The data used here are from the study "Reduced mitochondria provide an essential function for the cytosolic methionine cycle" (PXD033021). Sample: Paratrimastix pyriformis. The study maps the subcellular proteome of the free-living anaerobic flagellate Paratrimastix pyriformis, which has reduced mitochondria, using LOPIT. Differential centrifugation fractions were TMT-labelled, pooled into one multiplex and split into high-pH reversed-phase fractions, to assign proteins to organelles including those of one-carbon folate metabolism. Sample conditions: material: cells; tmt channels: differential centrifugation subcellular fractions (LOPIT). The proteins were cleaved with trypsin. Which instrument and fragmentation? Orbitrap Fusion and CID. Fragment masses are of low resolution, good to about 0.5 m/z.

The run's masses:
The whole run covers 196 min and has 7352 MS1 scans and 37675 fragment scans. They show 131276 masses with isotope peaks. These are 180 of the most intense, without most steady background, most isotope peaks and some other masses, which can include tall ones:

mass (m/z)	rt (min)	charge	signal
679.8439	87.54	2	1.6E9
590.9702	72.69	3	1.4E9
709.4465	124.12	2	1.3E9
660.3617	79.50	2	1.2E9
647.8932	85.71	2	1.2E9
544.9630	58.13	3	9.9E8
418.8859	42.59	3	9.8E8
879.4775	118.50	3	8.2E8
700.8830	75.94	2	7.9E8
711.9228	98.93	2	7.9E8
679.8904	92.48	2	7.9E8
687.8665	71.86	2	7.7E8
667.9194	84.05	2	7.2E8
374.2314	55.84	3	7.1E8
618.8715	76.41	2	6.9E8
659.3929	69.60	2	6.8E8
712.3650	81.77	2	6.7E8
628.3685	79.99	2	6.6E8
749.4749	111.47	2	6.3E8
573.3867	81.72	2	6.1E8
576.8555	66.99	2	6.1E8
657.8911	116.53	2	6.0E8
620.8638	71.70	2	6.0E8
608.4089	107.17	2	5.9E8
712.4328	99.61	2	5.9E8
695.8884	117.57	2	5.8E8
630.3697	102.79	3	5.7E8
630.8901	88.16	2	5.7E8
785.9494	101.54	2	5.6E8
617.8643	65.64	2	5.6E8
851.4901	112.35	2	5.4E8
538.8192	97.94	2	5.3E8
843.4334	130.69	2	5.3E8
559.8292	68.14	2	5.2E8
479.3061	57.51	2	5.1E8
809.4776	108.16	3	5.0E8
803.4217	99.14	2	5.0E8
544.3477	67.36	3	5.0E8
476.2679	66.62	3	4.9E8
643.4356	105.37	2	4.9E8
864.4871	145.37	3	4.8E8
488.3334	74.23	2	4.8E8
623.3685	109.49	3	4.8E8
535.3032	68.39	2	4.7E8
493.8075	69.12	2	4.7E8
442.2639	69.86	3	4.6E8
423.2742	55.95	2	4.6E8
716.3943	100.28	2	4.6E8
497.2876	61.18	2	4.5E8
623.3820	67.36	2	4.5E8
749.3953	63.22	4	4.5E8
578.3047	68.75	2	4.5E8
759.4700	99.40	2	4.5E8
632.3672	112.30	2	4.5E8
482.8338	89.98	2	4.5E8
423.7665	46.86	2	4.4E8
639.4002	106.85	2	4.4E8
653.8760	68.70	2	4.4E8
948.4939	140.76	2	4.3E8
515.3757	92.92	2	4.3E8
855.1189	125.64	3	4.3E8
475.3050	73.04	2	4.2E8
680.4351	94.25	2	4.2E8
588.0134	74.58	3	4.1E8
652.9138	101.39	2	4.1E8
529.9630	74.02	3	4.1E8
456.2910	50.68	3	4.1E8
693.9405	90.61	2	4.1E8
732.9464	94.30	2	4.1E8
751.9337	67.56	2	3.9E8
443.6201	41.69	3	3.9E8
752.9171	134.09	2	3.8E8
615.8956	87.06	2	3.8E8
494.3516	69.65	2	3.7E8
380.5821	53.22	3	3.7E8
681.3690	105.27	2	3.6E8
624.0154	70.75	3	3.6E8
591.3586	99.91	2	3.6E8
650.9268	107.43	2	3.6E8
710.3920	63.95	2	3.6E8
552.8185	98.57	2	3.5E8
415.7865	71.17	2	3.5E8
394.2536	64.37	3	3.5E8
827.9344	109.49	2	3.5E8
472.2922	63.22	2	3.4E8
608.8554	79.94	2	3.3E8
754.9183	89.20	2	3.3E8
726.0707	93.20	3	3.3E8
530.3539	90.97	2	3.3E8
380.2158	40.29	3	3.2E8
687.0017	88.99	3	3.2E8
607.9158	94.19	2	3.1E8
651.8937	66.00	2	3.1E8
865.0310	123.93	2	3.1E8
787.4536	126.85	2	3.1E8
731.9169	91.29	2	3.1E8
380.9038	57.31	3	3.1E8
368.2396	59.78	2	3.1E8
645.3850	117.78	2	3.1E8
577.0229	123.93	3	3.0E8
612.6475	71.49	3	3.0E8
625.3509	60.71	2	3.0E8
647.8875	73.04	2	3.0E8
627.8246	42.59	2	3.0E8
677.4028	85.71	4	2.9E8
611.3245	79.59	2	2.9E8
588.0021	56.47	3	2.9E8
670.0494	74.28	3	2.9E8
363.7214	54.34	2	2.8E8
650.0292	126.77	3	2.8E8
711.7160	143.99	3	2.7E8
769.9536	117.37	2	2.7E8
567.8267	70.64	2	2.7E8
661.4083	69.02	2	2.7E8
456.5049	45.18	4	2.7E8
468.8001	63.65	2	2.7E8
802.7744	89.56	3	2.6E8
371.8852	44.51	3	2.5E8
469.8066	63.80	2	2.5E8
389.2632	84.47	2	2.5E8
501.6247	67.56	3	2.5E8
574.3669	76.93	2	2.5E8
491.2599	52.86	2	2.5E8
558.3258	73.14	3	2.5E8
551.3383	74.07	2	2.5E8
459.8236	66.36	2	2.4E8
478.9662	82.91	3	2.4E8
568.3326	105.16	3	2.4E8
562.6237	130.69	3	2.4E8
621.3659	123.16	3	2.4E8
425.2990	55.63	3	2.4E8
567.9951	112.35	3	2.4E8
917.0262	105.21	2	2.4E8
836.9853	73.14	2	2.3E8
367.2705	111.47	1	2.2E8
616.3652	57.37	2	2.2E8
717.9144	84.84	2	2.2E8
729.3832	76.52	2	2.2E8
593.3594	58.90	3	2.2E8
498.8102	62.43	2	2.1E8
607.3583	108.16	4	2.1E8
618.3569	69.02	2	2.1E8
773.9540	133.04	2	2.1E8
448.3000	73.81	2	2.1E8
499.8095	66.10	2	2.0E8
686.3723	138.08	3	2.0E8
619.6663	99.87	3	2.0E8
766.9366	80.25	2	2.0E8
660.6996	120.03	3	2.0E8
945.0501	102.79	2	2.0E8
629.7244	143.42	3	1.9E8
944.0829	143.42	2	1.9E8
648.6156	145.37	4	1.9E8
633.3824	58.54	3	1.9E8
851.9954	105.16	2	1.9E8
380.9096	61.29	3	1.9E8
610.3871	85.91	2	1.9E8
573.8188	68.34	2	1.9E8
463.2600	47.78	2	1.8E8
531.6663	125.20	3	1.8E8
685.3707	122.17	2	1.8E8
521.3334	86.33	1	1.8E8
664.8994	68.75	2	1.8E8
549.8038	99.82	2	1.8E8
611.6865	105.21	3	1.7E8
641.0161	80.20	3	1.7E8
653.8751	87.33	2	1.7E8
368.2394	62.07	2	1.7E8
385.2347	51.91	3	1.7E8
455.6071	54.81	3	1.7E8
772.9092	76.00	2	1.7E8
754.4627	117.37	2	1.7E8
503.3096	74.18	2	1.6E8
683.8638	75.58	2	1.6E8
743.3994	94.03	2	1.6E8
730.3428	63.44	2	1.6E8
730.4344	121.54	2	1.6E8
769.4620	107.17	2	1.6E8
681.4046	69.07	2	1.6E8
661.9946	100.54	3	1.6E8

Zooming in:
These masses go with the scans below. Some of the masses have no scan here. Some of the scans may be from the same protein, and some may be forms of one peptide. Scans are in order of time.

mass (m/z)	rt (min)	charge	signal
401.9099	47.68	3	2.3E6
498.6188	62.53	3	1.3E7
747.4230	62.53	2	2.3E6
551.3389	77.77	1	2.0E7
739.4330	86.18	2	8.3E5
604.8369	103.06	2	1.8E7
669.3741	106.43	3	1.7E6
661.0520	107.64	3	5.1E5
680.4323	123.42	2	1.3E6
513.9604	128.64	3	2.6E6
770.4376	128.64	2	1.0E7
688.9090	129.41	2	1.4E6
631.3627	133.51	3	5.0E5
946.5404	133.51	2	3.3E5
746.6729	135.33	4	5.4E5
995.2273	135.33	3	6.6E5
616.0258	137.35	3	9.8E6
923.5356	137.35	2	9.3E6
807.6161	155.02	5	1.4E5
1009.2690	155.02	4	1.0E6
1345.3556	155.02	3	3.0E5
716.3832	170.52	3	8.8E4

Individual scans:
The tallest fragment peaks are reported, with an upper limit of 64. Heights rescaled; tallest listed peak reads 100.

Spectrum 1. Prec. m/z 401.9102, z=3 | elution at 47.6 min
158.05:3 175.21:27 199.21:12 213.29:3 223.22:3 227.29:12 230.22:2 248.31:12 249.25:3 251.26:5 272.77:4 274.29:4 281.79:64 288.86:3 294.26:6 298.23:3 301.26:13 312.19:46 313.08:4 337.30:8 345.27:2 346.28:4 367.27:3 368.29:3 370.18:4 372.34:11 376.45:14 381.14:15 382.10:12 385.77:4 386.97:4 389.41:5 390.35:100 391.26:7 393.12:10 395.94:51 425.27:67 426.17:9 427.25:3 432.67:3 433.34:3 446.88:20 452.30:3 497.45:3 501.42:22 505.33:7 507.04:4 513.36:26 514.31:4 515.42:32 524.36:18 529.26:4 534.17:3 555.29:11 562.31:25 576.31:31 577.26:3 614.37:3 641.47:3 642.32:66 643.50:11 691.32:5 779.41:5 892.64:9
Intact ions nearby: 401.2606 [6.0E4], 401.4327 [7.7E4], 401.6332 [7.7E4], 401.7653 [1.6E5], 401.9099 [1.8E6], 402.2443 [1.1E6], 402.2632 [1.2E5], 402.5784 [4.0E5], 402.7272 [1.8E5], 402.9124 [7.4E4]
Peptide call: (tmt)-AVLEHLHR (99%)
Source protein: HECT E3 ubiquitin ligase (PAPYR_11101, A0ABQ8U8Q8)
Interpreted peaks: 175.21 y1, 312.19 y2, 425.27 y3, 562.31 y4, 281.79 y4++, 691.32 y5, 346.28 y5++, 452.30 y7++, 301.26 b1, 513.36 b3, 642.32 b4, 779.41 b5, 390.35 b5++, 892.64 b6, 446.88 b6++, 515.42 b7++, 158.05 y1-NH3, 337.30 y5-H2O++, 381.14 b5-H2O++, 372.34 a2, 395.94 parent-H2O+++, 426.17 y3 isotope, 514.31 b3 isotope, 643.50 b4 isotope

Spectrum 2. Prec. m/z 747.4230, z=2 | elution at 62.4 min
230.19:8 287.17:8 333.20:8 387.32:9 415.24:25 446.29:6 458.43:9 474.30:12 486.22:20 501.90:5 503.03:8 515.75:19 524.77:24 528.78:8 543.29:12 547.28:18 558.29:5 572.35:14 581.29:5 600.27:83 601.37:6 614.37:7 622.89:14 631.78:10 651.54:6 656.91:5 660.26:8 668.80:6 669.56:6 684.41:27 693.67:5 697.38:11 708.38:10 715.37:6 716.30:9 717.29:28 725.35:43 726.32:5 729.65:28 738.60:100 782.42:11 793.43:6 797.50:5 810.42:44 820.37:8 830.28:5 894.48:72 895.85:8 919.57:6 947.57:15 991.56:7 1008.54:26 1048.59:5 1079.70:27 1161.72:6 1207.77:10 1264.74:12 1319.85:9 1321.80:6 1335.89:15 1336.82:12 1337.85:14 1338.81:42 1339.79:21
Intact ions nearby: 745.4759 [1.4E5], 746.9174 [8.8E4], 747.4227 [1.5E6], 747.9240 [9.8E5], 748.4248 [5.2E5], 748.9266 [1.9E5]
Peptide call: (tmt)-GQANPIHTLTGR (99%)
Source protein: HECT E3 ubiquitin ligase (PAPYR_11101, A0ABQ8U8Q8)
Interpreted peaks: 333.20 y3, 446.29 y4, 547.28 y5, 684.41 y6, 797.50 y7, 894.48 y8, 1008.54 y9, 1079.70 y10, 1207.77 y11, 287.17 b1, 415.24 b2, 486.22 b3, 600.27 b4, 697.38 b5, 810.42 b6, 947.57 b7, 474.30 b7++, 1048.59 b8, 524.77 b8++, 1161.72 b9, 581.29 b9++, 631.78 b10++, 1319.85 b11, 991.56 y9-NH3, 793.43 b6-NH3, 387.32 a2, 572.35 a4, 782.42 a6, 919.57 a7, 738.60 parent-H2O++, 601.37 b4 isotope

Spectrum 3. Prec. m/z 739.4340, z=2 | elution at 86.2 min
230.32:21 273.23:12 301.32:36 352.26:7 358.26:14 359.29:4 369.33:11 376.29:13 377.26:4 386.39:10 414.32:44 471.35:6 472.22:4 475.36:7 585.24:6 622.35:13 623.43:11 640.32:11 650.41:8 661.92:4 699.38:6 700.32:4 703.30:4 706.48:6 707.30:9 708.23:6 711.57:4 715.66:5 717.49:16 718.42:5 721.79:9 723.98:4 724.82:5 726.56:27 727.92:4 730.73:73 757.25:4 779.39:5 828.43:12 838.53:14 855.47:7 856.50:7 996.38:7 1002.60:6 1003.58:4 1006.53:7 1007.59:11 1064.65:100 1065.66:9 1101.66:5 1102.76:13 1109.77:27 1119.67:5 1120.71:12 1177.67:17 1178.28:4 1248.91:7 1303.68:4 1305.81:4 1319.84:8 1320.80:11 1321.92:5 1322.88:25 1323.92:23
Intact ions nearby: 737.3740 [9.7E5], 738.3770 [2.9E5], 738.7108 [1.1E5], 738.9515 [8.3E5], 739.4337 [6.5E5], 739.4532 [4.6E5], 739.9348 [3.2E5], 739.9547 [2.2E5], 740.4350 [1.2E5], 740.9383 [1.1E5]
Peptide call: (tmt)-ALPETSPALPPR (99%)
Source protein: HECT E3 ubiquitin ligase (PAPYR_11101, A0ABQ8U8Q8)
Interpreted peaks: 369.33 y3, 650.41 y6, 838.53 y8, 1064.65 y10, 1177.67 y11, 301.32 b1, 414.32 b2, 640.32 b4, 828.43 b6, 1109.77 b9, 1303.68 b11, 352.26 y3-NH3, 622.35 b4-H2O, 273.23 a1, 386.39 a2, 730.73 parent-H2O++, 1065.66 y10 isotope

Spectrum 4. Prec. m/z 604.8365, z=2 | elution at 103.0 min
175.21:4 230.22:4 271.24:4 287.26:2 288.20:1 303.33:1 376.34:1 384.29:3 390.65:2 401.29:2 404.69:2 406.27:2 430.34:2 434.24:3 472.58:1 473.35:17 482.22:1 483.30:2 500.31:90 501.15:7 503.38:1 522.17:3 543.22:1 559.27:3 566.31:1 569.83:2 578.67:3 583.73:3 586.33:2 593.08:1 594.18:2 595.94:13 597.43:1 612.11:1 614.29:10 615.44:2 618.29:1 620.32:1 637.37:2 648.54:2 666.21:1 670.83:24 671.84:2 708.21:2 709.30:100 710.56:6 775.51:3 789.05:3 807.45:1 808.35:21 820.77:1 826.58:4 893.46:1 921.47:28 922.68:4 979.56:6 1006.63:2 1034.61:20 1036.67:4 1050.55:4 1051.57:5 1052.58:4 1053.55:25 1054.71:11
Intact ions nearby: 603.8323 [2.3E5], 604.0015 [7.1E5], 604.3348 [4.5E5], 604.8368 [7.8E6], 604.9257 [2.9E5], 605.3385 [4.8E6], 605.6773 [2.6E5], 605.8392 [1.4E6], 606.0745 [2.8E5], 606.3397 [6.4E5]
Peptide call: (tmt)-GFC(cam)DVLLR (99%)
Source protein: HECT E3 ubiquitin ligase (PAPYR_11101, A0ABQ8U8Q8)
Interpreted peaks: 175.21 y1, 401.29 y3, 500.31 y4, 775.51 y6, 287.26 b1, 434.24 b2, 594.18 b3, 709.30 b4, 808.35 b5, 921.47 b6, 1034.61 b7, 271.24 y2-NH3, 384.29 y3-NH3, 595.94 parent-H2O++, 501.15 y4 isotope

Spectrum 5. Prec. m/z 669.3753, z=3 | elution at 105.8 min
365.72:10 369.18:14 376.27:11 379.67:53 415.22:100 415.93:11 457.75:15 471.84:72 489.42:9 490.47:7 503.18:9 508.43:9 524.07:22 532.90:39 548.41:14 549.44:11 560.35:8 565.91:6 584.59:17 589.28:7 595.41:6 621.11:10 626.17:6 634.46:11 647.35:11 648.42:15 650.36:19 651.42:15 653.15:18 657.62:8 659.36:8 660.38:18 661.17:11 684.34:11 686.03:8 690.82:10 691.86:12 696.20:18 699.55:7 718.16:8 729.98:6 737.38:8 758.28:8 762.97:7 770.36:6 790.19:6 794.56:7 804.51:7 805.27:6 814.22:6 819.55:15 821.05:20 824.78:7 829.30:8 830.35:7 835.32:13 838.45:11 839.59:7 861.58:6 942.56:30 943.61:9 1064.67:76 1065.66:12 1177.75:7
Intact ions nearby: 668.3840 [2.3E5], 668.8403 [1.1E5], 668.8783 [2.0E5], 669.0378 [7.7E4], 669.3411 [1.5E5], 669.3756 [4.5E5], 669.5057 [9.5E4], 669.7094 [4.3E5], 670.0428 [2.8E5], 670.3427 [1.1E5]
Against scan 3, this peptide measures about 528.25 Da heavier. Recurring here: scan 3's y3, y6, y8, y10 and y11. Moved by the same mass: that scan's b1 to 829.30 (b5 here), b2 to 942.56 (b6 here).
Peptide call: (tmt)-FFPHALPETSPALPPR (99%)
Source protein: HECT E3 ubiquitin ligase (PAPYR_11101, A0ABQ8U8Q8)
Interpreted peaks: 369.18 y3, 650.36 y6, 737.38 y7, 838.45 y8, 1064.67 y10, 532.90 y10++, 1177.75 y11, 589.28 y11++, 758.28 b4, 379.67 b4++, 829.30 b5, 415.22 b5++, 942.56 b6, 471.84 b6++, 762.97 b12++, 819.55 b13++, 684.34 y13-H2O++, 839.59 y8 isotope, 943.61 b6 isotope, 1065.66 y10 isotope

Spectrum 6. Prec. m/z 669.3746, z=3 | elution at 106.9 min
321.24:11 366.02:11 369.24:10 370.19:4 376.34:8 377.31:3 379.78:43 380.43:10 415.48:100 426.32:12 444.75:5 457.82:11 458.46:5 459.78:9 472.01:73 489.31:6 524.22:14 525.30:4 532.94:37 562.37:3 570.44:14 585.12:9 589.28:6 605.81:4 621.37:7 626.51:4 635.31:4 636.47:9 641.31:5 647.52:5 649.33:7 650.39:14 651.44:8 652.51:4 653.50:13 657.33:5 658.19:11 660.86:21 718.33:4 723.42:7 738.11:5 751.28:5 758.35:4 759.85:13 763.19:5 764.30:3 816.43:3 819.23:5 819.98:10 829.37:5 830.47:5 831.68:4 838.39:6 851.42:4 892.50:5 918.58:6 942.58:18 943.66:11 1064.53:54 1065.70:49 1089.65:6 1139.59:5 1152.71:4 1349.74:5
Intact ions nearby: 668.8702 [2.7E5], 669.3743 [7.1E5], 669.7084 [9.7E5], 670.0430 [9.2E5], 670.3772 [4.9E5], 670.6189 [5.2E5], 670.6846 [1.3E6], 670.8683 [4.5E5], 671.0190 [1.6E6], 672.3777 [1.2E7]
The same precursor as scan 5. The peaks in common include scan 5's b6, b6++, y3, y6, y8, y10, y10++ and y11++.
Peptide call: (tmt)-FFPHALPETSPALPPR (99%)
Source protein: HECT E3 ubiquitin ligase (PAPYR_11101, A0ABQ8U8Q8)
Interpreted peaks: 369.24 y3, 650.39 y6, 838.39 y8, 1064.53 y10, 532.94 y10++, 589.28 y11++, 524.22 b2, 621.37 b3, 758.35 b4, 379.78 b4++, 829.37 b5, 415.48 b5++, 942.58 b6, 472.01 b6++, 585.12 b8++, 635.31 b9++, 718.33 b11-H2O++, 525.30 b2 isotope, 651.44 y6 isotope, 943.66 b6 isotope

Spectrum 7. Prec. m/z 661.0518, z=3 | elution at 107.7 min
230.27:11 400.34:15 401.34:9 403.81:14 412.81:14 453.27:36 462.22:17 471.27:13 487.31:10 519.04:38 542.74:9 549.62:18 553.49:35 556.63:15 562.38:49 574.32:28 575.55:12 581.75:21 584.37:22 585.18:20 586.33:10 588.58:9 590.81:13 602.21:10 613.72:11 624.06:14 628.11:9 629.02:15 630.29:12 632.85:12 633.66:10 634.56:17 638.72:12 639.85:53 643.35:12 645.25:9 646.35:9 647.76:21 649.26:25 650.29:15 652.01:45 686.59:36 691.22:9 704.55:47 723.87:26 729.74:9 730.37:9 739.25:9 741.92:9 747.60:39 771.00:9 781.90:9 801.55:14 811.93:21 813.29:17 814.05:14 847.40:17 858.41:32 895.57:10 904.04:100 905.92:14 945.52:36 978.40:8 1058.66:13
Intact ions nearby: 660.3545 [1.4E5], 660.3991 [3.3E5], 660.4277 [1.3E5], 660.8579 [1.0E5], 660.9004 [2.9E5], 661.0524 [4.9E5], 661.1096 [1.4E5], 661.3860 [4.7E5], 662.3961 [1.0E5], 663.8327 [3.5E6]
Peptide call: (tmt)-GLHSLSVLSGNLSQAIR (99%)
Source protein: HECT E3 ubiquitin ligase (PAPYR_11101, A0ABQ8U8Q8)
Interpreted peaks: 487.31 y4, 574.32 y5, 801.55 y7, 858.41 y8, 945.52 y9, 1058.66 y10, 400.34 b2, 412.81 b6++, 519.04 b8++, 562.38 b9++, 590.81 b10++, 704.55 b12++, 811.93 b14++, 847.40 b15++, 904.04 b16++, 553.49 b9-H2O++

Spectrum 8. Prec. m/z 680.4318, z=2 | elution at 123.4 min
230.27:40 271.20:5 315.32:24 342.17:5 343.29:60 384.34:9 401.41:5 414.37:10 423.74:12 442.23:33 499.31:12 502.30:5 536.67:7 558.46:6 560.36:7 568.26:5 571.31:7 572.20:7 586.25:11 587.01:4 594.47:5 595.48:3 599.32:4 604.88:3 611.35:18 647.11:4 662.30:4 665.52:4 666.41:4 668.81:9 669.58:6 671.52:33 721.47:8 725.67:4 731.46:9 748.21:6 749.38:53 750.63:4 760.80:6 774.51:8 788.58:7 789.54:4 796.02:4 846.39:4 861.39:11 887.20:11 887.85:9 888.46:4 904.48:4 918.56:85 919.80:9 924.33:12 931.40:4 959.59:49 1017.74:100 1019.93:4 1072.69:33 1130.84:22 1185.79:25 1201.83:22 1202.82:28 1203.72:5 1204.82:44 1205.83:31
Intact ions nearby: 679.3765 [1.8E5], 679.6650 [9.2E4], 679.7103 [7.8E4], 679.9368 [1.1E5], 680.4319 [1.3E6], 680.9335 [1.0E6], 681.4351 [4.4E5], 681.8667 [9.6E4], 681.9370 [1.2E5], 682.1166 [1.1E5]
Peptide call: (tmt)-LVGSYPILLR (99%)
Source protein: HECT E3 ubiquitin ligase (PAPYR_11101, A0ABQ8U8Q8)
Interpreted peaks: 401.41 y3, 611.35 y5, 774.51 y6, 861.39 y7, 918.56 y8, 1017.74 y9, 343.29 b1, 442.23 b2, 499.31 b3, 586.25 b4, 749.38 b5, 846.39 b6, 959.59 b7, 1072.69 b8, 1185.79 b9, 271.20 y2-NH3, 384.34 y3-NH3, 594.47 y5-NH3, 568.26 b4-H2O, 731.46 b5-H2O, 315.32 a1, 414.37 a2, 558.46 a4, 721.47 a5, 671.52 parent-H2O++

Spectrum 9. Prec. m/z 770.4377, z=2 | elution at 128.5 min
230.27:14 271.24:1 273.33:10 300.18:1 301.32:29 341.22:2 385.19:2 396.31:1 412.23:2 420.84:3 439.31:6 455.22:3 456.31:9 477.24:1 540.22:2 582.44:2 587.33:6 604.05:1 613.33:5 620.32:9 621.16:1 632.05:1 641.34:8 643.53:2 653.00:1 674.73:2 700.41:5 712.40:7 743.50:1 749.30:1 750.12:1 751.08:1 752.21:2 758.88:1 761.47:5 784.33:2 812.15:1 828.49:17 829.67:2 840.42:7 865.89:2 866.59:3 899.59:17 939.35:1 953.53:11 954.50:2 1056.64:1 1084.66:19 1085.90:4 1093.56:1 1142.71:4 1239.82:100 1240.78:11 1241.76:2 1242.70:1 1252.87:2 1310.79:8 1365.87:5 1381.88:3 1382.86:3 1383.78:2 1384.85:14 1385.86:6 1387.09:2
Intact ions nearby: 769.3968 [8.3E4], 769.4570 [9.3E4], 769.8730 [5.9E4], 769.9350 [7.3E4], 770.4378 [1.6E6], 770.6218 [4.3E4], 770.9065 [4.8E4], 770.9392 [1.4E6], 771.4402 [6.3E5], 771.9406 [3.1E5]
Peptide call: (tmt)-APGWAGALMPALR (99%)
Source protein: HECT E3 ubiquitin ligase (PAPYR_11101, A0ABQ8U8Q8)
Interpreted peaks: 456.31 y4, 587.33 y5, 700.41 y6, 828.49 y8, 899.59 y9, 1142.71 y11, 1239.82 y12, 620.32 y12++, 301.32 b1, 455.22 b3, 641.34 b4, 712.40 b5, 840.42 b7, 953.53 b8, 1084.66 b9, 1365.87 b12, 341.22 y3-H2O, 439.31 y4-NH3, 273.33 a1, 613.33 a4, 761.47 parent-H2O++, 829.67 y8 isotope, 954.50 b8 isotope, 1240.78 y12 isotope

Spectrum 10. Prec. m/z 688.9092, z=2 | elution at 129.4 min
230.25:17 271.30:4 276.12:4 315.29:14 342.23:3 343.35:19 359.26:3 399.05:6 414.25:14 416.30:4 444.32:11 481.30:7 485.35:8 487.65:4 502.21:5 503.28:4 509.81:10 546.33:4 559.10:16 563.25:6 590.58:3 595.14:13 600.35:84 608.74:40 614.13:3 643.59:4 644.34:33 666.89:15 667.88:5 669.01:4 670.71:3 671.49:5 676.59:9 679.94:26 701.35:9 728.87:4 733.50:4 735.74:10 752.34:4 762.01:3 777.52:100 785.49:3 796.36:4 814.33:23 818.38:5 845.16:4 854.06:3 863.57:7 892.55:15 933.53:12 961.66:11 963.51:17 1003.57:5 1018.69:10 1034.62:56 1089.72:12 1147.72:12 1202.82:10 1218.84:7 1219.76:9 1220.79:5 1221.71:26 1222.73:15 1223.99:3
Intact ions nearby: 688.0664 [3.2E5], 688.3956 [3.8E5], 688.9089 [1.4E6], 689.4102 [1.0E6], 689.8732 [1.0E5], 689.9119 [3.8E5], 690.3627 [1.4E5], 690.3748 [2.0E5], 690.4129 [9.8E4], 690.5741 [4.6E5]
Peptide call: (tmt)-IAADTLFGALR (99%)
Source protein: HECT E3 ubiquitin ligase (PAPYR_11101, A0ABQ8U8Q8)
Interpreted peaks: 359.26 y3, 416.30 y4, 676.59 y6, 777.52 y7, 892.55 y8, 963.51 y9, 1034.62 y10, 343.35 b1, 414.25 b2, 485.35 b3, 600.35 b4, 701.35 b5, 961.66 b7, 1018.69 b8, 1089.72 b9, 1202.82 b10, 271.30 y2-NH3, 342.23 y3-NH3, 546.33 y5-NH3, 315.29 a1, 679.94 parent-H2O++

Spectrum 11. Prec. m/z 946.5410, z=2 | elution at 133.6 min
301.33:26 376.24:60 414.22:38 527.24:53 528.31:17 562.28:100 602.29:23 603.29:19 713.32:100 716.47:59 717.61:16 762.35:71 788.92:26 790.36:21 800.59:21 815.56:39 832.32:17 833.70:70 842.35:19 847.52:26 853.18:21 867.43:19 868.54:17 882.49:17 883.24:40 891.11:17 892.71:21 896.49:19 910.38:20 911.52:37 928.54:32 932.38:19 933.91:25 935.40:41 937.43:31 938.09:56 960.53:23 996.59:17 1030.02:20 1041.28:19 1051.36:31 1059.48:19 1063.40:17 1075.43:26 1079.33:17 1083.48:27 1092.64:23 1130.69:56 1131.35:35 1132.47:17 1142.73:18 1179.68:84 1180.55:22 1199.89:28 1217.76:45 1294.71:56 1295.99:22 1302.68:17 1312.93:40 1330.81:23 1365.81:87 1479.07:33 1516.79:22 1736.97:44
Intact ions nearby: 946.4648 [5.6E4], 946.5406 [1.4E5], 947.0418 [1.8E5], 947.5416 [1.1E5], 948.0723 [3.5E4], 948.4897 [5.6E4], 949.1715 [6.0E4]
Peptide call: (tmt)-ALIADSC(cam)VASLWK(tmt) (99%)
Source protein: HECT E3 ubiquitin ligase (PAPYR_11101, A0ABQ8U8Q8)
Interpreted peaks: 376.24 y1, 562.28 y2, 762.35 y4, 833.70 y5, 1092.64 y7, 1179.68 y8, 1294.71 y9, 1365.81 y10, 1479.07 y11, 301.33 b1, 414.22 b2, 527.24 b3, 713.32 b5, 800.59 b6, 960.53 b7, 1059.48 b8, 1130.69 b9, 1217.76 b10, 1330.81 b11, 1516.79 b12, 937.43 parent-H2O++, 528.31 b3 isotope, 1180.55 y8 isotope

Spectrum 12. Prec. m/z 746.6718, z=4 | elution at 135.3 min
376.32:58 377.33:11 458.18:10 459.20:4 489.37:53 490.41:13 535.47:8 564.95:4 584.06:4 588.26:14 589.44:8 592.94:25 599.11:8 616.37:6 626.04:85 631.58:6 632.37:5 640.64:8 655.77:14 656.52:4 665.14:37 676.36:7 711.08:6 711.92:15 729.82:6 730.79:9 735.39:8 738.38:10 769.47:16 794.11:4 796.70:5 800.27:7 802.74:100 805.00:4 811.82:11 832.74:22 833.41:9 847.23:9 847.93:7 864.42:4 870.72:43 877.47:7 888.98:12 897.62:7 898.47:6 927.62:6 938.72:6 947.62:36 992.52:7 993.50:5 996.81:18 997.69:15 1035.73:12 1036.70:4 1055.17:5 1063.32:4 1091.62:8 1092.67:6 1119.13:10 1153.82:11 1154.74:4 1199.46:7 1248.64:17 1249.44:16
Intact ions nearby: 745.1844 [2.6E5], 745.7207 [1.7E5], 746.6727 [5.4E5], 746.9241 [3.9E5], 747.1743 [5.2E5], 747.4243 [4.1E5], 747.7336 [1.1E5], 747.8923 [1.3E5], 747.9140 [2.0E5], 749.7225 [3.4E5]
Peptide call: (tmt)-RGAPAPQTGTLAASLATVVDEC(cam)VLK(tmt) (98%)
Source protein: HECT E3 ubiquitin ligase (PAPYR_11101, A0ABQ8U8Q8)
Interpreted peaks: 376.32 y1, 489.37 y2, 588.26 y3, 877.47 y5, 992.52 y6, 1091.62 y7, 738.38 y11++, 584.06 b10++, 640.64 b11++, 811.82 b15++, 847.23 b16++, 897.62 b17++, 996.81 b19++, 1248.64 b23++, 802.74 b15-H2O++, 888.98 b17-NH3++ or b17-H2O++, 377.33 y1 isotope, 490.41 y2 isotope, 993.50 y6 isotope, 1092.67 y7 isotope

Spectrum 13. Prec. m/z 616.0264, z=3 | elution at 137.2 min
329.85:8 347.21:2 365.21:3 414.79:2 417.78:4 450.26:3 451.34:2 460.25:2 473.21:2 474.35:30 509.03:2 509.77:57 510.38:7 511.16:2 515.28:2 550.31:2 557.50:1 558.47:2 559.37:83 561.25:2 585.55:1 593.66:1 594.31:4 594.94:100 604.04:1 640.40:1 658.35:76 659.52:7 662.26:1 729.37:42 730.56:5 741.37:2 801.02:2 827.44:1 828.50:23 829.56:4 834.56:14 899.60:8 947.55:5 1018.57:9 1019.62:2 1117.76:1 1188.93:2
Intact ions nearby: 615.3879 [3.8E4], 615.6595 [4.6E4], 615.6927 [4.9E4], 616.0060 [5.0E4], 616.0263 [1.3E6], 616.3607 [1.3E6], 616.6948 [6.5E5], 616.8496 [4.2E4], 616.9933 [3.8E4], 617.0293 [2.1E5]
Peptide call: (tmt)-TALFDGLAVAPTLTAR (99%)
Source protein: HECT E3 ubiquitin ligase (PAPYR_11101, A0ABQ8U8Q8)
Interpreted peaks: 347.21 y3, 460.25 y4, 561.25 y5, 658.35 y6, 329.85 y6++, 729.37 y7, 365.21 y7++, 828.50 y8, 899.60 y9, 450.26 y9++, 515.28 b3, 834.56 b6, 947.55 b7, 474.35 b7++, 1018.57 b8, 509.77 b8++, 559.37 b9++, 594.94 b10++, 550.31 b9-H2O++, 741.37 b13-H2O++, 659.52 y6 isotope, 730.56 y7 isotope, 829.56 y8 isotope, 1019.62 b8 isotope

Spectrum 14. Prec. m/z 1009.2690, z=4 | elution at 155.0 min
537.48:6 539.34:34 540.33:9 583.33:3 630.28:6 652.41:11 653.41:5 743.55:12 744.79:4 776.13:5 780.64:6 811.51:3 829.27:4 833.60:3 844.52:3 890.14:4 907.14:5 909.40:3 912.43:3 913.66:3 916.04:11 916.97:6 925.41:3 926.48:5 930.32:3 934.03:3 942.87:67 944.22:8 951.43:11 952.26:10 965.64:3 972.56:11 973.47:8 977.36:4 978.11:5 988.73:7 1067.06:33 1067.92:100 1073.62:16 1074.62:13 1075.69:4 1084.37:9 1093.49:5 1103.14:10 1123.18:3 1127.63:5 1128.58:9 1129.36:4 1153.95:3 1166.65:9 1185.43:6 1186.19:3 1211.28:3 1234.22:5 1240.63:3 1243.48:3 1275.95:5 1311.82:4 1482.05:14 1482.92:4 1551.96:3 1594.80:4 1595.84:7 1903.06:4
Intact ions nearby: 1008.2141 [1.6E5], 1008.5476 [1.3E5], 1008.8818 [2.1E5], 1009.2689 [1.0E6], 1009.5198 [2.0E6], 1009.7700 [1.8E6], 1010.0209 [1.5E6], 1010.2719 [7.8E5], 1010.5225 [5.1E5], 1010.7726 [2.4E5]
Peptide call: (tmt)-TEAVLTQTPEGEEDTAPSVALDPC(cam)LGLTEGALPGPLR (90%)
Source protein: a variant or close relative of HECT E3 ubiquitin ligase (PAPYR_11101, A0ABQ8U8Q8)
Interpreted peaks: 539.34 y5, 652.41 y6, 909.40 y9, 833.60 y16++, 890.14 y17++, 925.41 y18++, 1067.06 y21++, 1595.84 y31++, 630.28 b4, 743.55 b5, 844.52 b6, 972.56 b7, 1073.62 b8, 916.04 b15++, 951.43 b16++, 1128.58 b20++, 1084.37 b19-H2O++, 540.33 y5 isotope, 653.41 y6 isotope, 973.47 b7 isotope, 1074.62 b8 isotope

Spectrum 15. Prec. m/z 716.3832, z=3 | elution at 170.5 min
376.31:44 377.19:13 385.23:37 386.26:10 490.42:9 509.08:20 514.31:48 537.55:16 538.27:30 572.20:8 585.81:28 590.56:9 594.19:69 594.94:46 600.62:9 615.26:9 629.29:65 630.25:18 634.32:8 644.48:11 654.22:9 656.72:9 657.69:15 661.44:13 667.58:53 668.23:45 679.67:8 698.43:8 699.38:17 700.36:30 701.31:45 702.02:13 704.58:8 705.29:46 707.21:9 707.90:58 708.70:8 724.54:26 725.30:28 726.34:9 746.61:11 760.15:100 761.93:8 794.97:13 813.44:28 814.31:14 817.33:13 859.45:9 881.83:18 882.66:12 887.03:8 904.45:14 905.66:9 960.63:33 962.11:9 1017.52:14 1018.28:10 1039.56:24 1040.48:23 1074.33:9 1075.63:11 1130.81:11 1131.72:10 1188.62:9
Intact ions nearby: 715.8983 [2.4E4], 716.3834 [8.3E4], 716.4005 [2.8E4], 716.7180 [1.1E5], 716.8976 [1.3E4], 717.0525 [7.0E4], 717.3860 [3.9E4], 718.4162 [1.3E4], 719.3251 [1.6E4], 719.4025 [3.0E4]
Peptide call: (tmt)-ADSSAGWLGLFLADEPLR (99%)
Source protein: HECT E3 ubiquitin ligase (PAPYR_11101, A0ABQ8U8Q8)
Interpreted peaks: 385.23 y3, 514.31 y4, 629.29 y5, 700.36 y6, 813.44 y7, 960.63 y8, 537.55 y9++, 661.44 b5, 904.45 b7, 1017.52 b8, 538.27 b9++, 594.19 b10++, 667.58 b11++, 724.54 b12++, 760.15 b13++, 817.33 b14++, 386.26 y3 isotope, 630.25 y5 isotope, 814.31 y7 isotope

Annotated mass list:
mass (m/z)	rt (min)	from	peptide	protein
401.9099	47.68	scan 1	(tmt)-AVLEHLHR	HECT E3 ubiquitin ligase (A0ABQ8U8Q8)
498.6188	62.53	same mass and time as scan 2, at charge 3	(tmt)-GQANPIHTLTGR	HECT E3 ubiquitin ligase (A0ABQ8U8Q8)
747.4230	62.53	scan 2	(tmt)-GQANPIHTLTGR	HECT E3 ubiquitin ligase (A0ABQ8U8Q8)
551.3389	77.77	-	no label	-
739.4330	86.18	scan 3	(tmt)-ALPETSPALPPR	HECT E3 ubiquitin ligase (A0ABQ8U8Q8)
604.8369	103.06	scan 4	(tmt)-GFC(cam)DVLLR	HECT E3 ubiquitin ligase (A0ABQ8U8Q8)
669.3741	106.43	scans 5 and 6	(tmt)-FFPHALPETSPALPPR	HECT E3 ubiquitin ligase (A0ABQ8U8Q8)
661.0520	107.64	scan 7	(tmt)-GLHSLSVLSGNLSQAIR	HECT E3 ubiquitin ligase (A0ABQ8U8Q8)
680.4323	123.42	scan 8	(tmt)-LVGSYPILLR	HECT E3 ubiquitin ligase (A0ABQ8U8Q8)
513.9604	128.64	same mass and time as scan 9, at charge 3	(tmt)-APGWAGALMPALR	HECT E3 ubiquitin ligase (A0ABQ8U8Q8)
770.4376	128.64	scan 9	(tmt)-APGWAGALMPALR	HECT E3 ubiquitin ligase (A0ABQ8U8Q8)
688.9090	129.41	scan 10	(tmt)-IAADTLFGALR	HECT E3 ubiquitin ligase (A0ABQ8U8Q8)
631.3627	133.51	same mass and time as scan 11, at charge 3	(tmt)-ALIADSC(cam)VASLWK(tmt)	HECT E3 ubiquitin ligase (A0ABQ8U8Q8)
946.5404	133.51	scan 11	(tmt)-ALIADSC(cam)VASLWK(tmt)	HECT E3 ubiquitin ligase (A0ABQ8U8Q8)
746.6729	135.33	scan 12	(tmt)-RGAPAPQTGTLAASLATVVDEC(cam)VLK(tmt)	HECT E3 ubiquitin ligase (A0ABQ8U8Q8)
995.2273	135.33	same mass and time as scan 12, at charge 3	(tmt)-RGAPAPQTGTLAASLATVVDEC(cam)VLK(tmt)	HECT E3 ubiquitin ligase (A0ABQ8U8Q8)
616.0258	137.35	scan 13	(tmt)-TALFDGLAVAPTLTAR	HECT E3 ubiquitin ligase (A0ABQ8U8Q8)
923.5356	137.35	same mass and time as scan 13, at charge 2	(tmt)-TALFDGLAVAPTLTAR	HECT E3 ubiquitin ligase (A0ABQ8U8Q8)
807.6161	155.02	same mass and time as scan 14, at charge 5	(tmt)-TEAVLTQTPEGEEDTAPSVALDPC(cam)LGLTEGALPGPLR	a variant or close relative of HECT E3 ubiquitin ligase (A0ABQ8U8Q8)
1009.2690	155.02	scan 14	(tmt)-TEAVLTQTPEGEEDTAPSVALDPC(cam)LGLTEGALPGPLR	a variant or close relative of HECT E3 ubiquitin ligase (A0ABQ8U8Q8)
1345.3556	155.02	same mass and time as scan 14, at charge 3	(tmt)-TEAVLTQTPEGEEDTAPSVALDPC(cam)LGLTEGALPGPLR	a variant or close relative of HECT E3 ubiquitin ligase (A0ABQ8U8Q8)
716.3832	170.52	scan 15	(tmt)-ADSSAGWLGLFLADEPLR	HECT E3 ubiquitin ligase (A0ABQ8U8Q8)

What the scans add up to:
- Scans 1, 2, 3, 4, 5, 6, 7, 8, 9, 10, 11, 12, 13, 14 and 15: 14 peptides of HECT E3 ubiquitin ligase (PAPYR_11101, A0ABQ8U8Q8) or of its close relatives.